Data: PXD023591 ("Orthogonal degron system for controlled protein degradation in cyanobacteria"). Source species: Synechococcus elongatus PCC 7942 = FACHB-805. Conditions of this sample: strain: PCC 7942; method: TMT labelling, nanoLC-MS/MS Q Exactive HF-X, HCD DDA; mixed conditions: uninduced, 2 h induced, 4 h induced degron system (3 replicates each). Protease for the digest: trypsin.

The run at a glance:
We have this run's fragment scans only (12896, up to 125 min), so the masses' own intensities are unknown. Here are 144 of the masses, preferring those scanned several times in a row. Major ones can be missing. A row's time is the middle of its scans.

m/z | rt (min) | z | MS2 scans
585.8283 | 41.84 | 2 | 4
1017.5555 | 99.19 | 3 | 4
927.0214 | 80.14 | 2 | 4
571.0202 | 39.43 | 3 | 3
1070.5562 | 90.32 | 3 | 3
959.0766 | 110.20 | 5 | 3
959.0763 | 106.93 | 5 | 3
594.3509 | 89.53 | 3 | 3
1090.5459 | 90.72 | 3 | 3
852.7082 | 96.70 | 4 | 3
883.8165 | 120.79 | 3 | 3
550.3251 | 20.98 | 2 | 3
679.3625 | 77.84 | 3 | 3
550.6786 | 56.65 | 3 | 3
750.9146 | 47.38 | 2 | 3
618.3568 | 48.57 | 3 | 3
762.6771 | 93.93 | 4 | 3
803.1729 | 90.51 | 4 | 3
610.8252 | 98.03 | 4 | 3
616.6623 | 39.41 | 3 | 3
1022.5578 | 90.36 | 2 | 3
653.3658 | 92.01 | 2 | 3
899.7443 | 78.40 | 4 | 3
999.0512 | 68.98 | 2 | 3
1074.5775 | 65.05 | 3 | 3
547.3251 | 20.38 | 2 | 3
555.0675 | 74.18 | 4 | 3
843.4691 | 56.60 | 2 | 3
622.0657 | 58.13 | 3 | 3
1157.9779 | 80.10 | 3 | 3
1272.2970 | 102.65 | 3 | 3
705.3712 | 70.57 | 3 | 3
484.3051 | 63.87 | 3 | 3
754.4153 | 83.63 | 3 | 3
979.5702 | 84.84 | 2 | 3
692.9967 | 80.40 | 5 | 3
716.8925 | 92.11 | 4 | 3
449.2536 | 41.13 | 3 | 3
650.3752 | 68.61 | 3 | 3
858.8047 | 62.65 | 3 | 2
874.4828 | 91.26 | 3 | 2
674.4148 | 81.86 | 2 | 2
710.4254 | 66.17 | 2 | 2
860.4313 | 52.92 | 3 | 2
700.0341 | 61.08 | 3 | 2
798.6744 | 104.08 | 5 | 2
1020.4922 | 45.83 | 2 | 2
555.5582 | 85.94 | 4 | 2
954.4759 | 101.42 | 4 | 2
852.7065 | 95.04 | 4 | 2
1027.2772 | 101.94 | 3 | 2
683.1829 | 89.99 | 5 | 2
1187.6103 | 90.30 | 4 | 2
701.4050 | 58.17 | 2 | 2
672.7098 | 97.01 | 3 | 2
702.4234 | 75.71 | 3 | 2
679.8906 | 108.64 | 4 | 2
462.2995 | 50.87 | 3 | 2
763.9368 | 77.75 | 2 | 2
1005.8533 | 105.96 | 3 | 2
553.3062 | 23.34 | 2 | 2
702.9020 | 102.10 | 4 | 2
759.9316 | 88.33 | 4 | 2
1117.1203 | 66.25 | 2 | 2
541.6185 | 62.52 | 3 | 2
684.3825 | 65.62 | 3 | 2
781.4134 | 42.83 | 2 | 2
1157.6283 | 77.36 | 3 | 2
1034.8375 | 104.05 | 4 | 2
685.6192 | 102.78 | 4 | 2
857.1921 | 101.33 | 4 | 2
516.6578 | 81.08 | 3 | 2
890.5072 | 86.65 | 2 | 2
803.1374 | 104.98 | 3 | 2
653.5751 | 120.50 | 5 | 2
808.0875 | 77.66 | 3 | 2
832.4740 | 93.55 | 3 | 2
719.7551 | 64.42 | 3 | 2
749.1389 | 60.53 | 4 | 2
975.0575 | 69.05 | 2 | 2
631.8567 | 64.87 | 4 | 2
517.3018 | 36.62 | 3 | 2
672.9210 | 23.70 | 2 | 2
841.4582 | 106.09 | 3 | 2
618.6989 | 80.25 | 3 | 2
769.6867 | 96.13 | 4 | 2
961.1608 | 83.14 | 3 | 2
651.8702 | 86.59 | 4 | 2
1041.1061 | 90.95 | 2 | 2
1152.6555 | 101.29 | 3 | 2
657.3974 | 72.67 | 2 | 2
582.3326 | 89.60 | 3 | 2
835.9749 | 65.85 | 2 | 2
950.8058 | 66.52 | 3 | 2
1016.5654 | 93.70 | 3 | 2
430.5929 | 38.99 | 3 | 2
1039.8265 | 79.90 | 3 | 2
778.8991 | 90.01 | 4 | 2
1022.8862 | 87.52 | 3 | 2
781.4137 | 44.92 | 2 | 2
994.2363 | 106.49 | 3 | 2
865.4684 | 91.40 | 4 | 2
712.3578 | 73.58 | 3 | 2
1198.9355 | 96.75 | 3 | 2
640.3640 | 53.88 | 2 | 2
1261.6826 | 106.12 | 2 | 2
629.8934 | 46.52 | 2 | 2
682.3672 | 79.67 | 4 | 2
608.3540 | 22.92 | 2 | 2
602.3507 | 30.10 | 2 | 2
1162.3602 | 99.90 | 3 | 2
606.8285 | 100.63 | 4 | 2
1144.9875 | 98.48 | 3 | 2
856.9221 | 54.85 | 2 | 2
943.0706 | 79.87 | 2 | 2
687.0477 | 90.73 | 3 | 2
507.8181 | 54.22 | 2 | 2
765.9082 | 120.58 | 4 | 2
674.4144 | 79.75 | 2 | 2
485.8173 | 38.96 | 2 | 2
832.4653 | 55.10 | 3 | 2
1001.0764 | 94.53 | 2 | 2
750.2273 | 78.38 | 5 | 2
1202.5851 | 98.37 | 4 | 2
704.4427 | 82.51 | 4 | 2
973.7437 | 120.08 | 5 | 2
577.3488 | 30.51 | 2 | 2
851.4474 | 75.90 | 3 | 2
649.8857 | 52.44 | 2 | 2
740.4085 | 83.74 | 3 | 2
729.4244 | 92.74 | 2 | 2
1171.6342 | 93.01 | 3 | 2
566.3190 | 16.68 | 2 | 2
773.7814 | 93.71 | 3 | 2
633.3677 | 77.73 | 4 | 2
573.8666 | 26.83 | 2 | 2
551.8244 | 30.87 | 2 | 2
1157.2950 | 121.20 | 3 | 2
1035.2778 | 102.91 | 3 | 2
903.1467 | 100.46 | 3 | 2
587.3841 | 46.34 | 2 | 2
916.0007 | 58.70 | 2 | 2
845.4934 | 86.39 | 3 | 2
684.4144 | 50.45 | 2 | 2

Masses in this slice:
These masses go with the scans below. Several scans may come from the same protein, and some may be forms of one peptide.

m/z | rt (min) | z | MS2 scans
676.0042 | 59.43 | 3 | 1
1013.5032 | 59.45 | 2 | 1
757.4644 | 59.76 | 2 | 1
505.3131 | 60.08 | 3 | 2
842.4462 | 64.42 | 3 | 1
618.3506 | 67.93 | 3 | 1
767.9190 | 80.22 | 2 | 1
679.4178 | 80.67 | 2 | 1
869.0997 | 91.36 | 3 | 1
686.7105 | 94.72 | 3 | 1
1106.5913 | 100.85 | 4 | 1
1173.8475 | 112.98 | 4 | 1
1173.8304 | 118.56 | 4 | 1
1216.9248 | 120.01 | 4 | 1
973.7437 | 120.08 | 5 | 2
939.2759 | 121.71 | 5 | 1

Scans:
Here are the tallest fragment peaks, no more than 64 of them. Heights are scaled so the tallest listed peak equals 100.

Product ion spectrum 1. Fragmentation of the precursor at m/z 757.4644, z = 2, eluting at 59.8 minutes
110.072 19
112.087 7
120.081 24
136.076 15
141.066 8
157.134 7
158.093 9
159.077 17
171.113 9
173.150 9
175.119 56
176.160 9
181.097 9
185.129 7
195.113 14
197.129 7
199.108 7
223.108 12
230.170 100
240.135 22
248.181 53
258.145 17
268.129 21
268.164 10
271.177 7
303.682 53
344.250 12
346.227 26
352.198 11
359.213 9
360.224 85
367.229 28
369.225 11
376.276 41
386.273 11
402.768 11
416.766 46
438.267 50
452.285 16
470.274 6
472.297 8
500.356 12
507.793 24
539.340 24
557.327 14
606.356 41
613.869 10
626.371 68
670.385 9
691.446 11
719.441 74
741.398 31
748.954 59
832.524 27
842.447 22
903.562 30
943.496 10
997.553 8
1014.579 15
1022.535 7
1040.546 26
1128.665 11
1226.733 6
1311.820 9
Matches: {"(tmt)-RIGSELEVLLR": "very strong"}
Fragment annotation: y1+ = 175.119 | y4+ = 500.356 | y10+ = 1128.665 | b1+ = 386.273 | b7+ = 1014.579 | b7++ = 507.793 | b8++ = 557.327 | b9+ = 1226.733 | b9++ = 613.869 | y1-NH3+ = 158.093 | y2-NH3+ = 271.177 | b7-NH3+ = 997.553 | precursor-NH3++ = 748.954 | internal IGS-H2O = 240.135 | internal IGS = 258.145 | immonium R-NH3 = 112.087 | tag ion = 230.170

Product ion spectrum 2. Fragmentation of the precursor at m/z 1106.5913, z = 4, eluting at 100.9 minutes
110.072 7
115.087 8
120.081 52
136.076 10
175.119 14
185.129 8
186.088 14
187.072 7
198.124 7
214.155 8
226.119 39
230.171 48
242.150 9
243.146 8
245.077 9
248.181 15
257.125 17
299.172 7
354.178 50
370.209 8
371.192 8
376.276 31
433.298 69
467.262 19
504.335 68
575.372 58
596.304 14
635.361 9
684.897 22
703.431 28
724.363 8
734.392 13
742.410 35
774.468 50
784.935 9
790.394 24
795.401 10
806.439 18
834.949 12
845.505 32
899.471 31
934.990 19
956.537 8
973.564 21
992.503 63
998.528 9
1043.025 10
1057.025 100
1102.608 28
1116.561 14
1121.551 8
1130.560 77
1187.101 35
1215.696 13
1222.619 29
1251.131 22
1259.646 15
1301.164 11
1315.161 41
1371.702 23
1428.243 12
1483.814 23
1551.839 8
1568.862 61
Matches: {"(tmt)-TSAWDRPILVDQGEADEFLAGQLLPQQLEQAAQAAGK(tmt)": "very strong"}
Fragment annotation: y1+ = 376.276 | y2+ = 433.298 | y3+ = 504.335 | y4+ = 575.372 | y5+ = 703.431 | y6+ = 774.468 | y7+ = 845.505 | y8+ = 973.564 | y9+ = 1102.608 | y10+ = 1215.696 | y13+ = 1568.862 | y13++ = 784.935 | b5+ = 790.394 | b9++ = 635.361 | b10++ = 684.897 | b11+ = 1483.814 | b11++ = 742.410 | b12++ = 806.439 | b13++ = 834.949 | b14++ = 899.471 | b15++ = 934.990 | b16++ = 992.503 | b17++ = 1057.025 | b18++ = 1130.560 | b19++ = 1187.101 | b20++ = 1222.619 | b21++ = 1251.131 | b22++ = 1315.161 | b23++ = 1371.702 | b24++ = 1428.243 | y8-NH3+ = 956.537 | y13-NH3+ = 1551.839 | b18-H2O++ = 1121.551 | internal LA = 185.129 | internal QG = 186.088 | internal GE = 187.072 | internal PQ-CO = 198.124 | internal QL-CO = 214.155 | internal PQ = 226.119 | internal QL = 242.150 | internal DE = 245.077 | internal QQ = 257.125 | internal GQL = 299.172 | internal PQQ = 354.178 | internal QQL = 370.209 | internal QLE = 371.192 | internal LPQQ = 467.262 | internal PQQLE = 596.304 | internal PQQLEQ = 724.363 | immonium F = 120.081 | tag ion = 230.171

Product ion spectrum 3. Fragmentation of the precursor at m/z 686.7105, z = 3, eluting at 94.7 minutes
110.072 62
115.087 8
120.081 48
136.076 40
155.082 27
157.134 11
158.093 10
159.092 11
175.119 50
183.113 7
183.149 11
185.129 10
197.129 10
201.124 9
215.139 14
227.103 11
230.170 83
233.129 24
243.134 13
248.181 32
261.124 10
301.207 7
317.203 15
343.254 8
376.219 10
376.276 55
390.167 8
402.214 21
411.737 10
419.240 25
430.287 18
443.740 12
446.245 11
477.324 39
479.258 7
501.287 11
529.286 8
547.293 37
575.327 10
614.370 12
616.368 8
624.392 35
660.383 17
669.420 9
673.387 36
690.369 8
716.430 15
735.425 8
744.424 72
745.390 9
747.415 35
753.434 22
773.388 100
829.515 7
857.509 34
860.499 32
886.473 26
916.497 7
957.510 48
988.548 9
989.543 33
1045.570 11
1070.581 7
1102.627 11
Matches: {"(tmt)-SLWGALMGPYEFTK(tmt)": "very strong"}
Fragment annotation: y1+ = 376.276 | y2+ = 477.324 | y3+ = 624.392 | y4+ = 753.434 | y5+ = 916.497 | y7+ = 1070.581 | b1+ = 317.203 | b2+ = 430.287 | b3+ = 616.368 | b4+ = 673.387 | b5+ = 744.424 | b6+ = 857.509 | b7+ = 988.548 | b8+ = 1045.570 | y4-H2O+ = 735.425 | a5+ = 716.430 | a6+ = 829.515 | internal PYE = 390.167 | immonium F = 120.081 | immonium Y = 136.076 | immonium W = 159.092 | tag ion = 230.170

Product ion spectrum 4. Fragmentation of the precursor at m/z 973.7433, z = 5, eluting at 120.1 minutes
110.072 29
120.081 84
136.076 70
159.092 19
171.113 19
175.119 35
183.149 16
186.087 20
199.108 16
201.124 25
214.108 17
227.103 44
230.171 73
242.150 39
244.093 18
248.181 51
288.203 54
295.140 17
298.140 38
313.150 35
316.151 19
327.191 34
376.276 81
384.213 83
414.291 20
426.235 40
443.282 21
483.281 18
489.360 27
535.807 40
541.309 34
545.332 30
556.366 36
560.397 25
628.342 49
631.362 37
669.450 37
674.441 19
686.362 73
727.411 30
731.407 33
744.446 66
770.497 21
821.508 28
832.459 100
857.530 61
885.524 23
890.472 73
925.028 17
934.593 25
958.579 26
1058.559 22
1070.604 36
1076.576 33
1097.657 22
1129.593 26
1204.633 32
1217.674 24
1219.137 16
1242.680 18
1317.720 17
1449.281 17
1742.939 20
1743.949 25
Matches: {"(tmt)-AIMWTPEAIQDPDK(tmt)ILNSVTVDILPSQLIQSVYVSPTAPR": "strong"}
Fragment annotation: y1+ = 175.119 | y5+ = 541.309 | y6+ = 628.342 | y7+ = 727.411 | y8+ = 890.472 | y10+ = 1076.576 | y11+ = 1204.633 | y12+ = 1317.720 | y16+ = 1742.939 | b2+ = 414.291 | b3+ = 545.332 | b4+ = 731.407 | b5+ = 832.459 | b7+ = 1058.559 | b8+ = 1129.593 | b9+ = 1242.680 | internal PSQ-H2O = 295.140 | internal PEA = 298.140 | internal PSQ = 313.150 | internal TVD = 316.151 | internal LPSQ = 426.235 | immonium Y = 136.076 | immonium W = 159.092 | tag ion = 230.171 | y16+ isotope = 1743.949

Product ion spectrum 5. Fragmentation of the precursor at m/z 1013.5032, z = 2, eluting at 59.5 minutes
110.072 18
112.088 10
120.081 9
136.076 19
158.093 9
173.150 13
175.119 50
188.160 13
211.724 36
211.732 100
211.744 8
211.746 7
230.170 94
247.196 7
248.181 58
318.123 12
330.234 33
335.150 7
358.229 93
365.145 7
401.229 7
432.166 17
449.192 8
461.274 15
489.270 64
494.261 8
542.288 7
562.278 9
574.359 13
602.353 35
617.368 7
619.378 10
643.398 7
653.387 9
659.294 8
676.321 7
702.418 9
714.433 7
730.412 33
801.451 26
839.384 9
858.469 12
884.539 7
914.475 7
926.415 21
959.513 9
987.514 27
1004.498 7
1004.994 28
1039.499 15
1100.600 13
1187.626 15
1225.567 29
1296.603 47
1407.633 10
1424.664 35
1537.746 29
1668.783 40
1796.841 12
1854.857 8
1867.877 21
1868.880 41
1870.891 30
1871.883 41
Matches: {"(tmt)-QMLQAGEISYNLNC(cam)R": "very strong"}
Fragment annotation: y1+ = 175.119 | y2+ = 335.150 | y3+ = 449.192 | y4+ = 562.278 | y5+ = 676.321 | y6+ = 839.384 | y7+ = 926.415 | y8+ = 1039.499 | y10+ = 1225.567 | y11+ = 1296.603 | y12+ = 1424.664 | y13+ = 1537.746 | y14+ = 1668.783 | b1+ = 358.229 | b2+ = 489.270 | b3+ = 602.353 | b4+ = 730.412 | b5+ = 801.451 | b6+ = 858.469 | b7+ = 987.514 | b8+ = 1100.600 | b9+ = 1187.626 | y1-NH3+ = 158.093 | y2-NH3+ = 318.123 | y3-NH3+ = 432.166 | y5-NH3+ = 659.294 | y12-NH3+ = 1407.633 | a1+ = 330.234 | a2+ = 461.274 | a3+ = 574.359 | a4+ = 702.418 | a7+ = 959.513 | precursor-H2O++ = 1004.498 | precursor-NH3++ = 1004.994 | internal SYN = 365.145 | immonium R-NH3 = 112.088 | immonium Y = 136.076 | tag ion = 230.170

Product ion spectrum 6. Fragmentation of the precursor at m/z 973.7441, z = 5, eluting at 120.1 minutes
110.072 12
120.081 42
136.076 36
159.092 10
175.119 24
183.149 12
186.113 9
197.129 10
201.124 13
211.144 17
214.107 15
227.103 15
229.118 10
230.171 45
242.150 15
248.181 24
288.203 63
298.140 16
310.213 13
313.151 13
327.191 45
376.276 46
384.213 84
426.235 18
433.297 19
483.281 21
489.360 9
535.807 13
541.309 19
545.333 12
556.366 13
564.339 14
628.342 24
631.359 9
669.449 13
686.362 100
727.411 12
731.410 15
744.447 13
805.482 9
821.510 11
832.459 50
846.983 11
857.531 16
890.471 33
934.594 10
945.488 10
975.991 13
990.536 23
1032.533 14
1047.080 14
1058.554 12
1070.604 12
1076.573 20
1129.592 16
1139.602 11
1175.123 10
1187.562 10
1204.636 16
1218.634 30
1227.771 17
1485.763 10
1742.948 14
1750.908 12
Same precursor as scan 4 and at about the same time. The peaks in common include scan 4's y1+, y5+, y6+, y7+, y8+, y10+, y11+ and y16+.
Matches: {"(tmt)-AIMWTPEAIQDPDK(tmt)ILNSVTVDILPSQLIQSVYVSPTAPR": "strong"}
Fragment annotation: y1+ = 175.119 | y5+ = 541.309 | y6+ = 628.342 | y7+ = 727.411 | y8+ = 890.471 | y10+ = 1076.573 | y11+ = 1204.636 | y16+ = 1742.948 | b3+ = 545.333 | b4+ = 731.410 | b5+ = 832.459 | b7+ = 1058.554 | b8+ = 1129.592 | b11+ = 1485.763 | internal PEA = 298.140 | internal PSQ = 313.151 | internal LPSQ = 426.235 | immonium Y = 136.076 | immonium W = 159.092 | tag ion = 230.171

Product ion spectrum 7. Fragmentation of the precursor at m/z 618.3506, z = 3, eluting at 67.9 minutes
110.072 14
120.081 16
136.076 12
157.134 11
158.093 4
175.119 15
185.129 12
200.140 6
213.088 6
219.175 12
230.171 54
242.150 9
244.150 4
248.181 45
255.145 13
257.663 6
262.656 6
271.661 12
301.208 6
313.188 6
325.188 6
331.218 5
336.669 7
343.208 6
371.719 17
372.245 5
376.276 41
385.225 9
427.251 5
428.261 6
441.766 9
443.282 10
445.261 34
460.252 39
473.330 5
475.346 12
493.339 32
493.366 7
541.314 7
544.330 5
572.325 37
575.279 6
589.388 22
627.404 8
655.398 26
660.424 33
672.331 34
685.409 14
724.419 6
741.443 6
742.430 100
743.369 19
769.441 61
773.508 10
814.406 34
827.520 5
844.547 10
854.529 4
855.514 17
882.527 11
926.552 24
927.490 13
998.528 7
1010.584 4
Matches: {"(tmt)-AAAELGLAIAAPDTSPR": "very strong"}
Fragment annotation: y1+ = 175.119 | y4+ = 460.252 | y5+ = 575.279 | y6+ = 672.331 | y6++ = 336.669 | y7+ = 743.369 | y8+ = 814.406 | y9+ = 927.490 | y10+ = 998.528 | b1+ = 301.208 | b2+ = 372.245 | b3+ = 443.282 | b4+ = 572.325 | b5+ = 685.409 | b6+ = 742.430 | b7+ = 855.514 | b8+ = 926.552 | y1-NH3+ = 158.093 | y2-NH3+ = 255.145 | b6-H2O+ = 724.419 | a4+ = 544.330 | a7+ = 827.520 | internal GLA = 242.150 | tag ion = 230.171
Probably co-isolated: (tmt)-GGTPINIQAIANVK(tmt), charge 3, m/z 618.71; its peaks: y1+ = 376.276 | b3+ = 445.261 | y2+ = 475.346 | y3+ = 589.388 | b5+ = 655.398 | y4+ = 660.424 | b6+ = 769.441 | y5+ = 773.508 | y6+ = 844.547 | b7+ = 882.527 | b8+ = 1010.584

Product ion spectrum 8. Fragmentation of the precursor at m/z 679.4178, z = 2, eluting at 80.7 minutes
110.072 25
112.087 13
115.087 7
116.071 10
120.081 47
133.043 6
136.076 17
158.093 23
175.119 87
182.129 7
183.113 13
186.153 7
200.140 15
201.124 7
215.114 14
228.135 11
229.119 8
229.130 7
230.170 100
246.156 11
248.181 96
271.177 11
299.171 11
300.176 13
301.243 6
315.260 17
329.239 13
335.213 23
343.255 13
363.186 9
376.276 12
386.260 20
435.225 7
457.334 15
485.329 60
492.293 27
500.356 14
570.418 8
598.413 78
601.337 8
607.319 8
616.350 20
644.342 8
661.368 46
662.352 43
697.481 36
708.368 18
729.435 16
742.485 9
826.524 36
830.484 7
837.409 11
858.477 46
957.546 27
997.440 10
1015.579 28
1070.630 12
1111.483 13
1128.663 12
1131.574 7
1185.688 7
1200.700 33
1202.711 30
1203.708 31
Against scan 1, the neutral mass is about 156.09 Da lighter. Shared peaks include scan 1's y1+ and y4+. Shifted by that mass: that scan's b7+ to 858.477 (b6+ here), b9+ to 1070.630 (b8+ here).
Matches: {"(tmt)-IGSELEVLLR": "very strong"}
Fragment annotation: y1+ = 175.119 | y4+ = 500.356 | y6+ = 742.485 | y9+ = 1015.579 | b1+ = 343.255 | b4+ = 616.350 | b5+ = 729.435 | b6+ = 858.477 | b7+ = 957.546 | b8+ = 1070.630 | y1-NH3+ = 158.093 | y2-NH3+ = 271.177 | a1+ = 315.260 | a6+ = 830.484 | immonium R-NH3 = 112.087 | tag ion = 230.170

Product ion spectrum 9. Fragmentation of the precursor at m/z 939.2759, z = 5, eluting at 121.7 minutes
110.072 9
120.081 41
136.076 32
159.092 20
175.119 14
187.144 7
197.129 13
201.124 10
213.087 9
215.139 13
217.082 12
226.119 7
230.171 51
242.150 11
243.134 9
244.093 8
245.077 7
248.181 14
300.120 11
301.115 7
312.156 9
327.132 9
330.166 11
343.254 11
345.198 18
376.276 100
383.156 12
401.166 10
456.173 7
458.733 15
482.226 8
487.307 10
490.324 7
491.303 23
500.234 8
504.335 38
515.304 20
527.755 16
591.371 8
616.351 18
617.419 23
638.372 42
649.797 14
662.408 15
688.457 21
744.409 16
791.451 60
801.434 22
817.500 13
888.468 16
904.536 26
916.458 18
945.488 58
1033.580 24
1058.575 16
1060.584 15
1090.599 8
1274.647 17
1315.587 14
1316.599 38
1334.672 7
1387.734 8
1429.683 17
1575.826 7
Matches: {"(tmt)-IFTAEIEGNELQPSDTVLTLDVDPDNEFNWNEEALQK(tmt)": "strong"}
Fragment annotation: y1+ = 376.276 | y2+ = 504.335 | y3+ = 617.419 | y4+ = 688.457 | y5+ = 817.500 | y7+ = 1060.584 | b1+ = 343.254 | b2+ = 490.324 | b3+ = 591.371 | b4+ = 662.408 | b5+ = 791.451 | b6+ = 904.536 | b7+ = 1033.580 | b8+ = 1090.599 | y2-NH3+ = 487.307 | internal PSD = 300.120 | internal EGN = 301.115 | internal VDP = 312.156 | internal PDN = 327.132 | internal TLD = 330.166 | internal PSDT = 401.166 | internal PDNE = 456.173 | internal PSDTV = 500.234 | immonium F = 120.081 | immonium W = 159.092 | tag ion = 230.171

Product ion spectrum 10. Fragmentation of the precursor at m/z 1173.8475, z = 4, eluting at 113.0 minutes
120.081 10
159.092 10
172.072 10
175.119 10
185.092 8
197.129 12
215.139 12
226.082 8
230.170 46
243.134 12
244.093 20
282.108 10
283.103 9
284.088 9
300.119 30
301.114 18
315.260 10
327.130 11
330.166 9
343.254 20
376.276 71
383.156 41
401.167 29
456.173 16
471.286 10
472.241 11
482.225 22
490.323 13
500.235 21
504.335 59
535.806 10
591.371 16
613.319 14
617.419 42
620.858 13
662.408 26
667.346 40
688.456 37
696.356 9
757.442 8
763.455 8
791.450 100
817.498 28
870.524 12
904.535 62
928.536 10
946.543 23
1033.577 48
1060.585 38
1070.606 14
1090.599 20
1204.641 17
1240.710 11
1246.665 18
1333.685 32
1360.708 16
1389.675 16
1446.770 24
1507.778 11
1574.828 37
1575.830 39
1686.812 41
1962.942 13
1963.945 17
Same neutral mass as scan 9, in a different charge state, but 9 min earlier. The peaks in common include scan 9's b7+, b8+, y1+, y2+, y3+, y4+, y5+ and y7+.
Matches: {"(tmt)-IFTAEIEGNELQPSDTVLTLDVDPDNEFNWNEEALQK(tmt)": "strong"}
Fragment annotation: y1+ = 376.276 | y2+ = 504.335 | y3+ = 617.419 | y4+ = 688.456 | y5+ = 817.498 | y6+ = 946.543 | y7+ = 1060.585 | y8+ = 1246.665 | y9+ = 1360.708 | y10+ = 1507.778 | y14+ = 1962.942 | b1+ = 343.254 | b2+ = 490.323 | b3+ = 591.371 | b4+ = 662.408 | b5+ = 791.450 | b6+ = 904.535 | b7+ = 1033.577 | b8+ = 1090.599 | b9+ = 1204.641 | b10+ = 1333.685 | b11+ = 1446.770 | b12+ = 1574.828 | y6-H2O+ = 928.536 | a1+ = 315.260 | a5+ = 763.455 | internal GN = 172.072 | internal PS = 185.092 | internal LT-H2O = 197.129 | internal LT = 215.139 | internal NE-H2O = 226.082 | internal EI = 243.134 | internal NE = 244.093 | internal PSD-H2O = 282.108 | internal EGN-H2O = 283.103 | internal PSD = 300.119 | internal EGN = 301.114 | internal PDN = 327.130 | internal TLD = 330.166 | internal PSDT = 401.167 | internal PDNE = 456.173 | internal PSDTV = 500.235 | internal PSDTVL = 613.319 | immonium F = 120.081 | immonium W = 159.092 | tag ion = 230.170 | b12+ isotope = 1575.830 | y14+ isotope = 1963.945

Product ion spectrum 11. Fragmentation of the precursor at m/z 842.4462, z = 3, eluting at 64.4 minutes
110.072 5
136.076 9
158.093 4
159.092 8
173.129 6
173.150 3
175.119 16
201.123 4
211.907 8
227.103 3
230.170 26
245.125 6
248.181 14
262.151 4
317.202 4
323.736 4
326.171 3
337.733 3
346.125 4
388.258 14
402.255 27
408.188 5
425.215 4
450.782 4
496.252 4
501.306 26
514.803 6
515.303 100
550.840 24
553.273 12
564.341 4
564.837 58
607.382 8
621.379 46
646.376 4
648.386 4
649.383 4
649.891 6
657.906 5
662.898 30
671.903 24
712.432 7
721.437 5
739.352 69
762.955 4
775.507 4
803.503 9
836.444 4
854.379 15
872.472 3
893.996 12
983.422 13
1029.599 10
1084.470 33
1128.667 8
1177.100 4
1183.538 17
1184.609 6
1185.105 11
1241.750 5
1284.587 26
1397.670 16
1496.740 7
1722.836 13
Matches: {"(tmt)-SK(tmt)EPEVLTVTEDWGAYSR": "very strong"}
Fragment annotation: y1+ = 175.119 | y2+ = 262.151 | y3+ = 425.215 | y4+ = 496.252 | y5+ = 553.273 | y6+ = 739.352 | y7+ = 854.379 | y8+ = 983.422 | y9+ = 1084.470 | y10+ = 1183.538 | y11+ = 1284.587 | y12+ = 1397.670 | y13+ = 1496.740 | y15+ = 1722.836 | b1+ = 317.202 | b2++ = 337.733 | b3+ = 803.503 | b3++ = 402.255 | b4++ = 450.782 | b5+ = 1029.599 | b5++ = 515.303 | b6+ = 1128.667 | b6++ = 564.837 | b7+ = 1241.750 | b7++ = 621.379 | b8++ = 671.903 | b9++ = 721.437 | b12++ = 893.996 | y1-NH3+ = 158.093 | y2-NH3+ = 245.125 | y3-NH3+ = 408.188 | b8-H2O++ = 662.898 | b9-H2O++ = 712.432 | b10-H2O++ = 762.955 | a3+ = 775.507 | precursor-H2O+++ = 836.444 | internal TV-CO = 173.129 | internal TV = 201.123 | internal EP = 227.103 | internal PEV = 326.171 | internal TED = 346.125 | immonium Y = 136.076 | immonium W = 159.092 | tag ion = 230.170

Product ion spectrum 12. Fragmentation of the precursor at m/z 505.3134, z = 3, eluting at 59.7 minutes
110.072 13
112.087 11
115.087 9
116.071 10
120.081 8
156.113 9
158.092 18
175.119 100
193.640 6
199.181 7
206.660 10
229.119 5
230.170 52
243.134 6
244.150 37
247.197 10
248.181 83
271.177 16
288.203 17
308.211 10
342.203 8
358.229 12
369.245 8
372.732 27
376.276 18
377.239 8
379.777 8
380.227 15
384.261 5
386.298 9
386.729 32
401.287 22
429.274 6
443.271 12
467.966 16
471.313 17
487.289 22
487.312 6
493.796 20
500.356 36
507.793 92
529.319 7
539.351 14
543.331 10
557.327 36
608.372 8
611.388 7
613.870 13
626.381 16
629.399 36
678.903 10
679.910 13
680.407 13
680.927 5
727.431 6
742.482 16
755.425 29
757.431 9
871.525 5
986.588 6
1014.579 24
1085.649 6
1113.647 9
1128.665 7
The same neutral mass as scan 1, in a different charge state and at about the same time. The peaks in common include that scan's b7+, b7++, b8++, b9++, y1+, y4+ and y10+.
Matches: {"(tmt)-RIGSELEVLLR": "very strong"}
Fragment annotation: y1+ = 175.119 | y2+ = 288.203 | y3+ = 401.287 | y4+ = 500.356 | y5+ = 629.399 | y6+ = 742.482 | y7+ = 871.525 | y10+ = 1128.665 | b1++ = 193.640 | b5++ = 386.729 | b6++ = 443.271 | b7+ = 1014.579 | b7++ = 507.793 | b8+ = 1113.647 | b8++ = 557.327 | b9++ = 613.870 | y1-NH3+ = 158.092 | y2-NH3+ = 271.177 | y3-NH3+ = 384.261 | y5-H2O+ = 611.388 | b3-NH3+ = 539.351 | b4-NH3+ = 626.381 | b5-NH3+ = 755.425 | a7+ = 986.588 | a8+ = 1085.649 | internal EV = 229.119 | internal EL = 243.134 | internal LEV = 342.203 | immonium R-NH3 = 112.087 | tag ion = 230.170

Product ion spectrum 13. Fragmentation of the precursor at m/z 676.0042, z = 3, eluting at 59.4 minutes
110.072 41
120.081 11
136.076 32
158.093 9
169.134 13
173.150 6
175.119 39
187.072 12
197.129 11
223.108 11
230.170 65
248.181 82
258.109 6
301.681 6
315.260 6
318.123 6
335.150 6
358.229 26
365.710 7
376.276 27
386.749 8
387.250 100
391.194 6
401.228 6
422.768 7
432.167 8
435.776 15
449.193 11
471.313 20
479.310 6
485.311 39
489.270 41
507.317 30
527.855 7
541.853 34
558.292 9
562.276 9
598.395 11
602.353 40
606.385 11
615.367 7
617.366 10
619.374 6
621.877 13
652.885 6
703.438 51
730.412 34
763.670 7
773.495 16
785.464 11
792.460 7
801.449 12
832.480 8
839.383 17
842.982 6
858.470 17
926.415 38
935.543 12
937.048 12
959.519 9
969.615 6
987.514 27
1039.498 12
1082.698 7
Same neutral mass as scan 5, in a different charge state and at about the same time. The peaks in common include scan 5's b7+, y1+, y2+, y3+, y4+, y6+, y7+ and y8+.
Matches: {"(tmt)-QMLQAGEISYNLNC(cam)R": "very strong"}
Fragment annotation: y1+ = 175.119 | y2+ = 335.150 | y3+ = 449.193 | y4+ = 562.276 | y6+ = 839.383 | y7+ = 926.415 | y8+ = 1039.498 | b1+ = 358.229 | b2+ = 489.270 | b3+ = 602.353 | b4+ = 730.412 | b5+ = 801.449 | b6+ = 858.470 | b7+ = 987.514 | y1-NH3+ = 158.093 | y2-NH3+ = 318.123 | y3-NH3+ = 432.167 | a7+ = 959.519 | internal AGE = 258.109 | immonium Y = 136.076 | tag ion = 230.170
Probably co-isolated: (tmt)-K(tmt)ADPVLLEPVMK(tmt), charge 3, m/z 676.42; its peaks: y1+ = 376.276 | y2+ = 507.317 | y3+ = 606.385 | y4+ = 703.438 | b3+ = 773.495 | y5+ = 832.480 | b5+ = 969.615 | b6+ = 1082.698

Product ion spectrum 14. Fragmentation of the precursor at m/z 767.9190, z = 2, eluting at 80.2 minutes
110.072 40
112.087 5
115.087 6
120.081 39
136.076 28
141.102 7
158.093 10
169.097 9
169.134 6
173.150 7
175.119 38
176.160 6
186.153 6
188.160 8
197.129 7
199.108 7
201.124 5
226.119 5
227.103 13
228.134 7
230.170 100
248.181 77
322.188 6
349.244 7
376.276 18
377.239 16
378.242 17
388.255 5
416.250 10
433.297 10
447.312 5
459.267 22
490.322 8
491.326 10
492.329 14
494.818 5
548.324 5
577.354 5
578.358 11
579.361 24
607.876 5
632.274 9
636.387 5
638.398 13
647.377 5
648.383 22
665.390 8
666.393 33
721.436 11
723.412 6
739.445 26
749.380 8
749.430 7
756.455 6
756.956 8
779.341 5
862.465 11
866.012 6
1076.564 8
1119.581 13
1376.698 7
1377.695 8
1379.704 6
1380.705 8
Matches: {"(tmt)-WFGELVDNVAR": "very strong"}
Fragment annotation: y1+ = 175.119 | y4+ = 459.267 | y10+ = 1119.581 | b1+ = 416.250 | b4+ = 749.380 | b5+ = 862.465 | b7+ = 1076.564 | y1-NH3+ = 158.093 | a1+ = 388.255 | immonium R-NH3 = 112.087 | immonium F = 120.081 | tag ion = 230.170

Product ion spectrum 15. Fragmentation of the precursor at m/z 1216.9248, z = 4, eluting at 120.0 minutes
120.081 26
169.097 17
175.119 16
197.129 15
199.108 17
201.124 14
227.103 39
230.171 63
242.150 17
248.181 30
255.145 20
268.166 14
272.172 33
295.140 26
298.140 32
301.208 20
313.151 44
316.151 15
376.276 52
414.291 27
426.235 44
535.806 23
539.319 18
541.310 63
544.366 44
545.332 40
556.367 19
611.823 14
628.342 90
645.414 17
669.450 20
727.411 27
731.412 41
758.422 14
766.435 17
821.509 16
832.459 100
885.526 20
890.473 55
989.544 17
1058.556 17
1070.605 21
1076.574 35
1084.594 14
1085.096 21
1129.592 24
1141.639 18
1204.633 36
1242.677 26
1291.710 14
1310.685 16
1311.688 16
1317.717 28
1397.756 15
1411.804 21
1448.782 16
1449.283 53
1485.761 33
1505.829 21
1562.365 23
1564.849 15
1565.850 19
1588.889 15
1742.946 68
Same neutral mass as scan 4, in a different charge state and at about the same time. Recurring here: scan 4's y5+, y6+, y7+, y8+, y10+, y11+, y12+ and y16+.
Matches: {"(tmt)-AIMWTPEAIQDPDK(tmt)ILNSVTVDILPSQLIQSVYVSPTAPR": "very strong"}
Fragment annotation: y1+ = 175.119 | y2+ = 272.172 | y5+ = 541.310 | y6+ = 628.342 | y7+ = 727.411 | y8+ = 890.473 | y9+ = 989.544 | y10+ = 1076.574 | y11+ = 1204.633 | y12+ = 1317.717 | y16+ = 1742.946 | b1+ = 301.208 | b2+ = 414.291 | b3+ = 545.332 | b4+ = 731.412 | b5+ = 832.459 | b7+ = 1058.556 | b8+ = 1129.592 | b9+ = 1242.677 | b11+ = 1485.761 | b15++ = 1084.594 | b22++ = 1448.782 | y2-NH3+ = 255.145 | internal AP = 169.097 | internal TP = 199.108 | internal VT = 201.124 | internal PE = 227.103 | internal IQ = 242.150 | internal PSQ-H2O = 295.140 | internal PEA = 298.140 | internal PSQ = 313.151 | internal TVD = 316.151 | internal LPSQ = 426.235 | internal PSQLI = 539.319 | tag ion = 230.171 | b15++ isotope = 1085.096 | b22++ isotope = 1449.283

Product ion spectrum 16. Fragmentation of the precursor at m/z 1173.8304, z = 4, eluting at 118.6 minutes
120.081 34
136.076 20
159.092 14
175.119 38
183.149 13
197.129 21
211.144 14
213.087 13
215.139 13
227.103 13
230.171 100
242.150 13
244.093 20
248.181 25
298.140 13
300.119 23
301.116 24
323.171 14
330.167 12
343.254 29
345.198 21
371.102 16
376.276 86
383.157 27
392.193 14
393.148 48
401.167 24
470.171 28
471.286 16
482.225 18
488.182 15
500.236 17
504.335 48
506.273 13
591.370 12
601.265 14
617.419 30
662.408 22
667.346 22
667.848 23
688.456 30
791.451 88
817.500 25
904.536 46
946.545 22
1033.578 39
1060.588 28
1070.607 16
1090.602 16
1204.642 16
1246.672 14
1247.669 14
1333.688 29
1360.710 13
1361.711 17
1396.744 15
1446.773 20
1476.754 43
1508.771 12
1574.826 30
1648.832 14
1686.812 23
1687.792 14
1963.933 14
The same neutral mass as scan 9, at another charge, but 3 min earlier. The peaks in common include scan 9's b7+, b8+, y1+, y2+, y3+, y4+, y5+ and y7+.
Matches: {"(tmt)-IFTAEIEGNELQPSDTVLTLDVDPDNEFNWNEEALQK(tmt)": "very strong"}
Fragment annotation: y1+ = 376.276 | y2+ = 504.335 | y3+ = 617.419 | y4+ = 688.456 | y5+ = 817.500 | y6+ = 946.545 | y7+ = 1060.588 | y8+ = 1246.672 | y9+ = 1360.710 | b1+ = 343.254 | b3+ = 591.370 | b4+ = 662.408 | b5+ = 791.451 | b6+ = 904.536 | b7+ = 1033.578 | b8+ = 1090.602 | b9+ = 1204.642 | b10+ = 1333.688 | b11+ = 1446.773 | b12+ = 1574.826 | internal LT-H2O = 197.129 | internal DP = 213.087 | internal LT = 215.139 | internal LQ = 242.150 | internal NE = 244.093 | internal PSD = 300.119 | internal EGN = 301.116 | internal TLD = 330.167 | internal PSDT = 401.167 | internal PSDTV = 500.236 | immonium F = 120.081 | immonium W = 159.092 | tag ion = 230.171 | y8+ isotope = 1247.669 | y9+ isotope = 1361.711

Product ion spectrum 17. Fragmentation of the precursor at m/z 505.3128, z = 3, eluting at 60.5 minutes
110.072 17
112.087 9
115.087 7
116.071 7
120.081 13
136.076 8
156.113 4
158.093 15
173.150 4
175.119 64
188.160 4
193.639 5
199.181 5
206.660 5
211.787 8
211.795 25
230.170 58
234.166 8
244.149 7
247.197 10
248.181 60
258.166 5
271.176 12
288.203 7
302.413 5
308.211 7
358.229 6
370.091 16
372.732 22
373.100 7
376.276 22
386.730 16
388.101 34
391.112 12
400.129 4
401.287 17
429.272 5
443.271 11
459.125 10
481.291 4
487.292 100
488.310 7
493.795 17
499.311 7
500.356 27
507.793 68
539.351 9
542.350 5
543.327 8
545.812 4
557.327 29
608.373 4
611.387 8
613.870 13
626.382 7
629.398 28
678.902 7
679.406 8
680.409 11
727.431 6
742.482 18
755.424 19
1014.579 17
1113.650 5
The same precursor as scan 12. Recurring here: that scan's b8++, b9++, y1+, y2+, y3+, y4+, y5+ and y6+.
Matches: {"(tmt)-RIGSELEVLLR": "very strong"}
Fragment annotation: y1+ = 175.119 | y2+ = 288.203 | y3+ = 401.287 | y4+ = 500.356 | y5+ = 629.398 | y6+ = 742.482 | b1++ = 193.639 | b5++ = 386.730 | b6++ = 443.271 | b7+ = 1014.579 | b7++ = 507.793 | b8+ = 1113.650 | b8++ = 557.327 | b9++ = 613.870 | y1-NH3+ = 158.093 | y2-NH3+ = 271.176 | y5-H2O+ = 611.387 | b3-NH3+ = 539.351 | b4-NH3+ = 626.382 | b5-NH3+ = 755.424 | precursor-H2O+++ = 499.311 | immonium R-NH3 = 112.087 | tag ion = 230.170

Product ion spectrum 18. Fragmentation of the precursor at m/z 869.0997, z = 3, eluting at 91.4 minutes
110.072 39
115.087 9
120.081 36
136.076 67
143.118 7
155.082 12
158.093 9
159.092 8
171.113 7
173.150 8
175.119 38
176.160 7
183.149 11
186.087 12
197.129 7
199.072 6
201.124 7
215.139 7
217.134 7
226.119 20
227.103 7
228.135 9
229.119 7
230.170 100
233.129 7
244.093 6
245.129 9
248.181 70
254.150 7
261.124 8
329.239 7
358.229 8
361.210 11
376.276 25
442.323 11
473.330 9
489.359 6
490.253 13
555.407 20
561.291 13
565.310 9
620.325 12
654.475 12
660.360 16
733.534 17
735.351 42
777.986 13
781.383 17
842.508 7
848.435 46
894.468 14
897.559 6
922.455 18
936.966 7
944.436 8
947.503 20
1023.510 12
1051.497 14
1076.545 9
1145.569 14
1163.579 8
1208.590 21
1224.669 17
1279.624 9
Matches: {"(tmt)-QFDDLVESYAGQELSEYNLR": "strong"}
Fragment annotation: y1+ = 175.119 | y4+ = 565.310 | y6+ = 781.383 | y7+ = 894.468 | y8+ = 1023.510 | y10+ = 1208.590 | y11+ = 1279.624 | b1+ = 358.229 | b3+ = 620.325 | b4+ = 735.351 | b5+ = 848.435 | b6+ = 947.503 | b7+ = 1076.545 | b8+ = 1163.579 | y1-NH3+ = 158.093 | b8-H2O+ = 1145.569 | immonium F = 120.081 | immonium Y = 136.076 | tag ion = 230.170

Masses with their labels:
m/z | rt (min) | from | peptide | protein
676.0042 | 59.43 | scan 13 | (tmt)-QMLQAGEISYNLNC(cam)R | ndhM
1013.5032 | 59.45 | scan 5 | (tmt)-QMLQAGEISYNLNC(cam)R | ndhM
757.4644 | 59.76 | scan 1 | (tmt)-RIGSELEVLLR | ndhM
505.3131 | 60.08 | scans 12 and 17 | (tmt)-RIGSELEVLLR | ndhM
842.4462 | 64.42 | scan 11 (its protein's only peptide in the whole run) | (tmt)-SK(tmt)EPEVLTVTEDWGAYSR | DUF1816 domain-containing protein (Q31LC1) (rests on one peptide)
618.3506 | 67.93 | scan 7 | (tmt)-AAAELGLAIAAPDTSPR | S-formylglutathione hydrolase (Q31R29)
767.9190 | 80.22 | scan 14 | (tmt)-WFGELVDNVAR | DUF2971 domain-containing protein (Q31Q76)
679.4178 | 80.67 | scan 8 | (tmt)-IGSELEVLLR | ndhM
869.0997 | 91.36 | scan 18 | (tmt)-QFDDLVESYAGQELSEYNLR | ndhM
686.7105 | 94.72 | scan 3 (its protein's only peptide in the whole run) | (tmt)-SLWGALMGPYEFTK(tmt) | cpcT (rests on one peptide)
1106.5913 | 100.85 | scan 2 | (tmt)-TSAWDRPILVDQGEADEFLAGQLLPQQLEQAAQAAGK(tmt) | S-formylglutathione hydrolase (Q31R29)
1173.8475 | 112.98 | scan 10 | (tmt)-IFTAEIEGNELQPSDTVLTLDVDPDNEFNWNEEALQK(tmt) | ndhM
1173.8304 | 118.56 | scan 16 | (tmt)-IFTAEIEGNELQPSDTVLTLDVDPDNEFNWNEEALQK(tmt) | ndhM
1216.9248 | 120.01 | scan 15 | (tmt)-AIMWTPEAIQDPDK(tmt)ILNSVTVDILPSQLIQSVYVSPTAPR | DUF2971 domain-containing protein (Q31Q76)
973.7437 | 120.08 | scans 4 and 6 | (tmt)-AIMWTPEAIQDPDK(tmt)ILNSVTVDILPSQLIQSVYVSPTAPR | DUF2971 domain-containing protein (Q31Q76)
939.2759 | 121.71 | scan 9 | (tmt)-IFTAEIEGNELQPSDTVLTLDVDPDNEFNWNEEALQK(tmt) | ndhM

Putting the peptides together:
- Scans 1, 5, 8, 9, 10, 12, 13, 16, 17 and 18: 5 peptides of NAD(P)H-quinone oxidoreductase subunit M (ndhM, Q31LQ7). These scans cover residues 12-48 and 52-97 of its 110 residues.
- Scans 2 and 7: 2 peptides of S-formylglutathione hydrolase (Synpcc7942_0458, Q31R29). These scans cover residues 68-84 and 208-244 of its 278 residues.
- Scans 4, 6, 14 and 15: 2 peptides of DUF2971 domain-containing protein (Synpcc7942_0761, Q31Q76). These scans cover residues 173-223 of its 242 residues.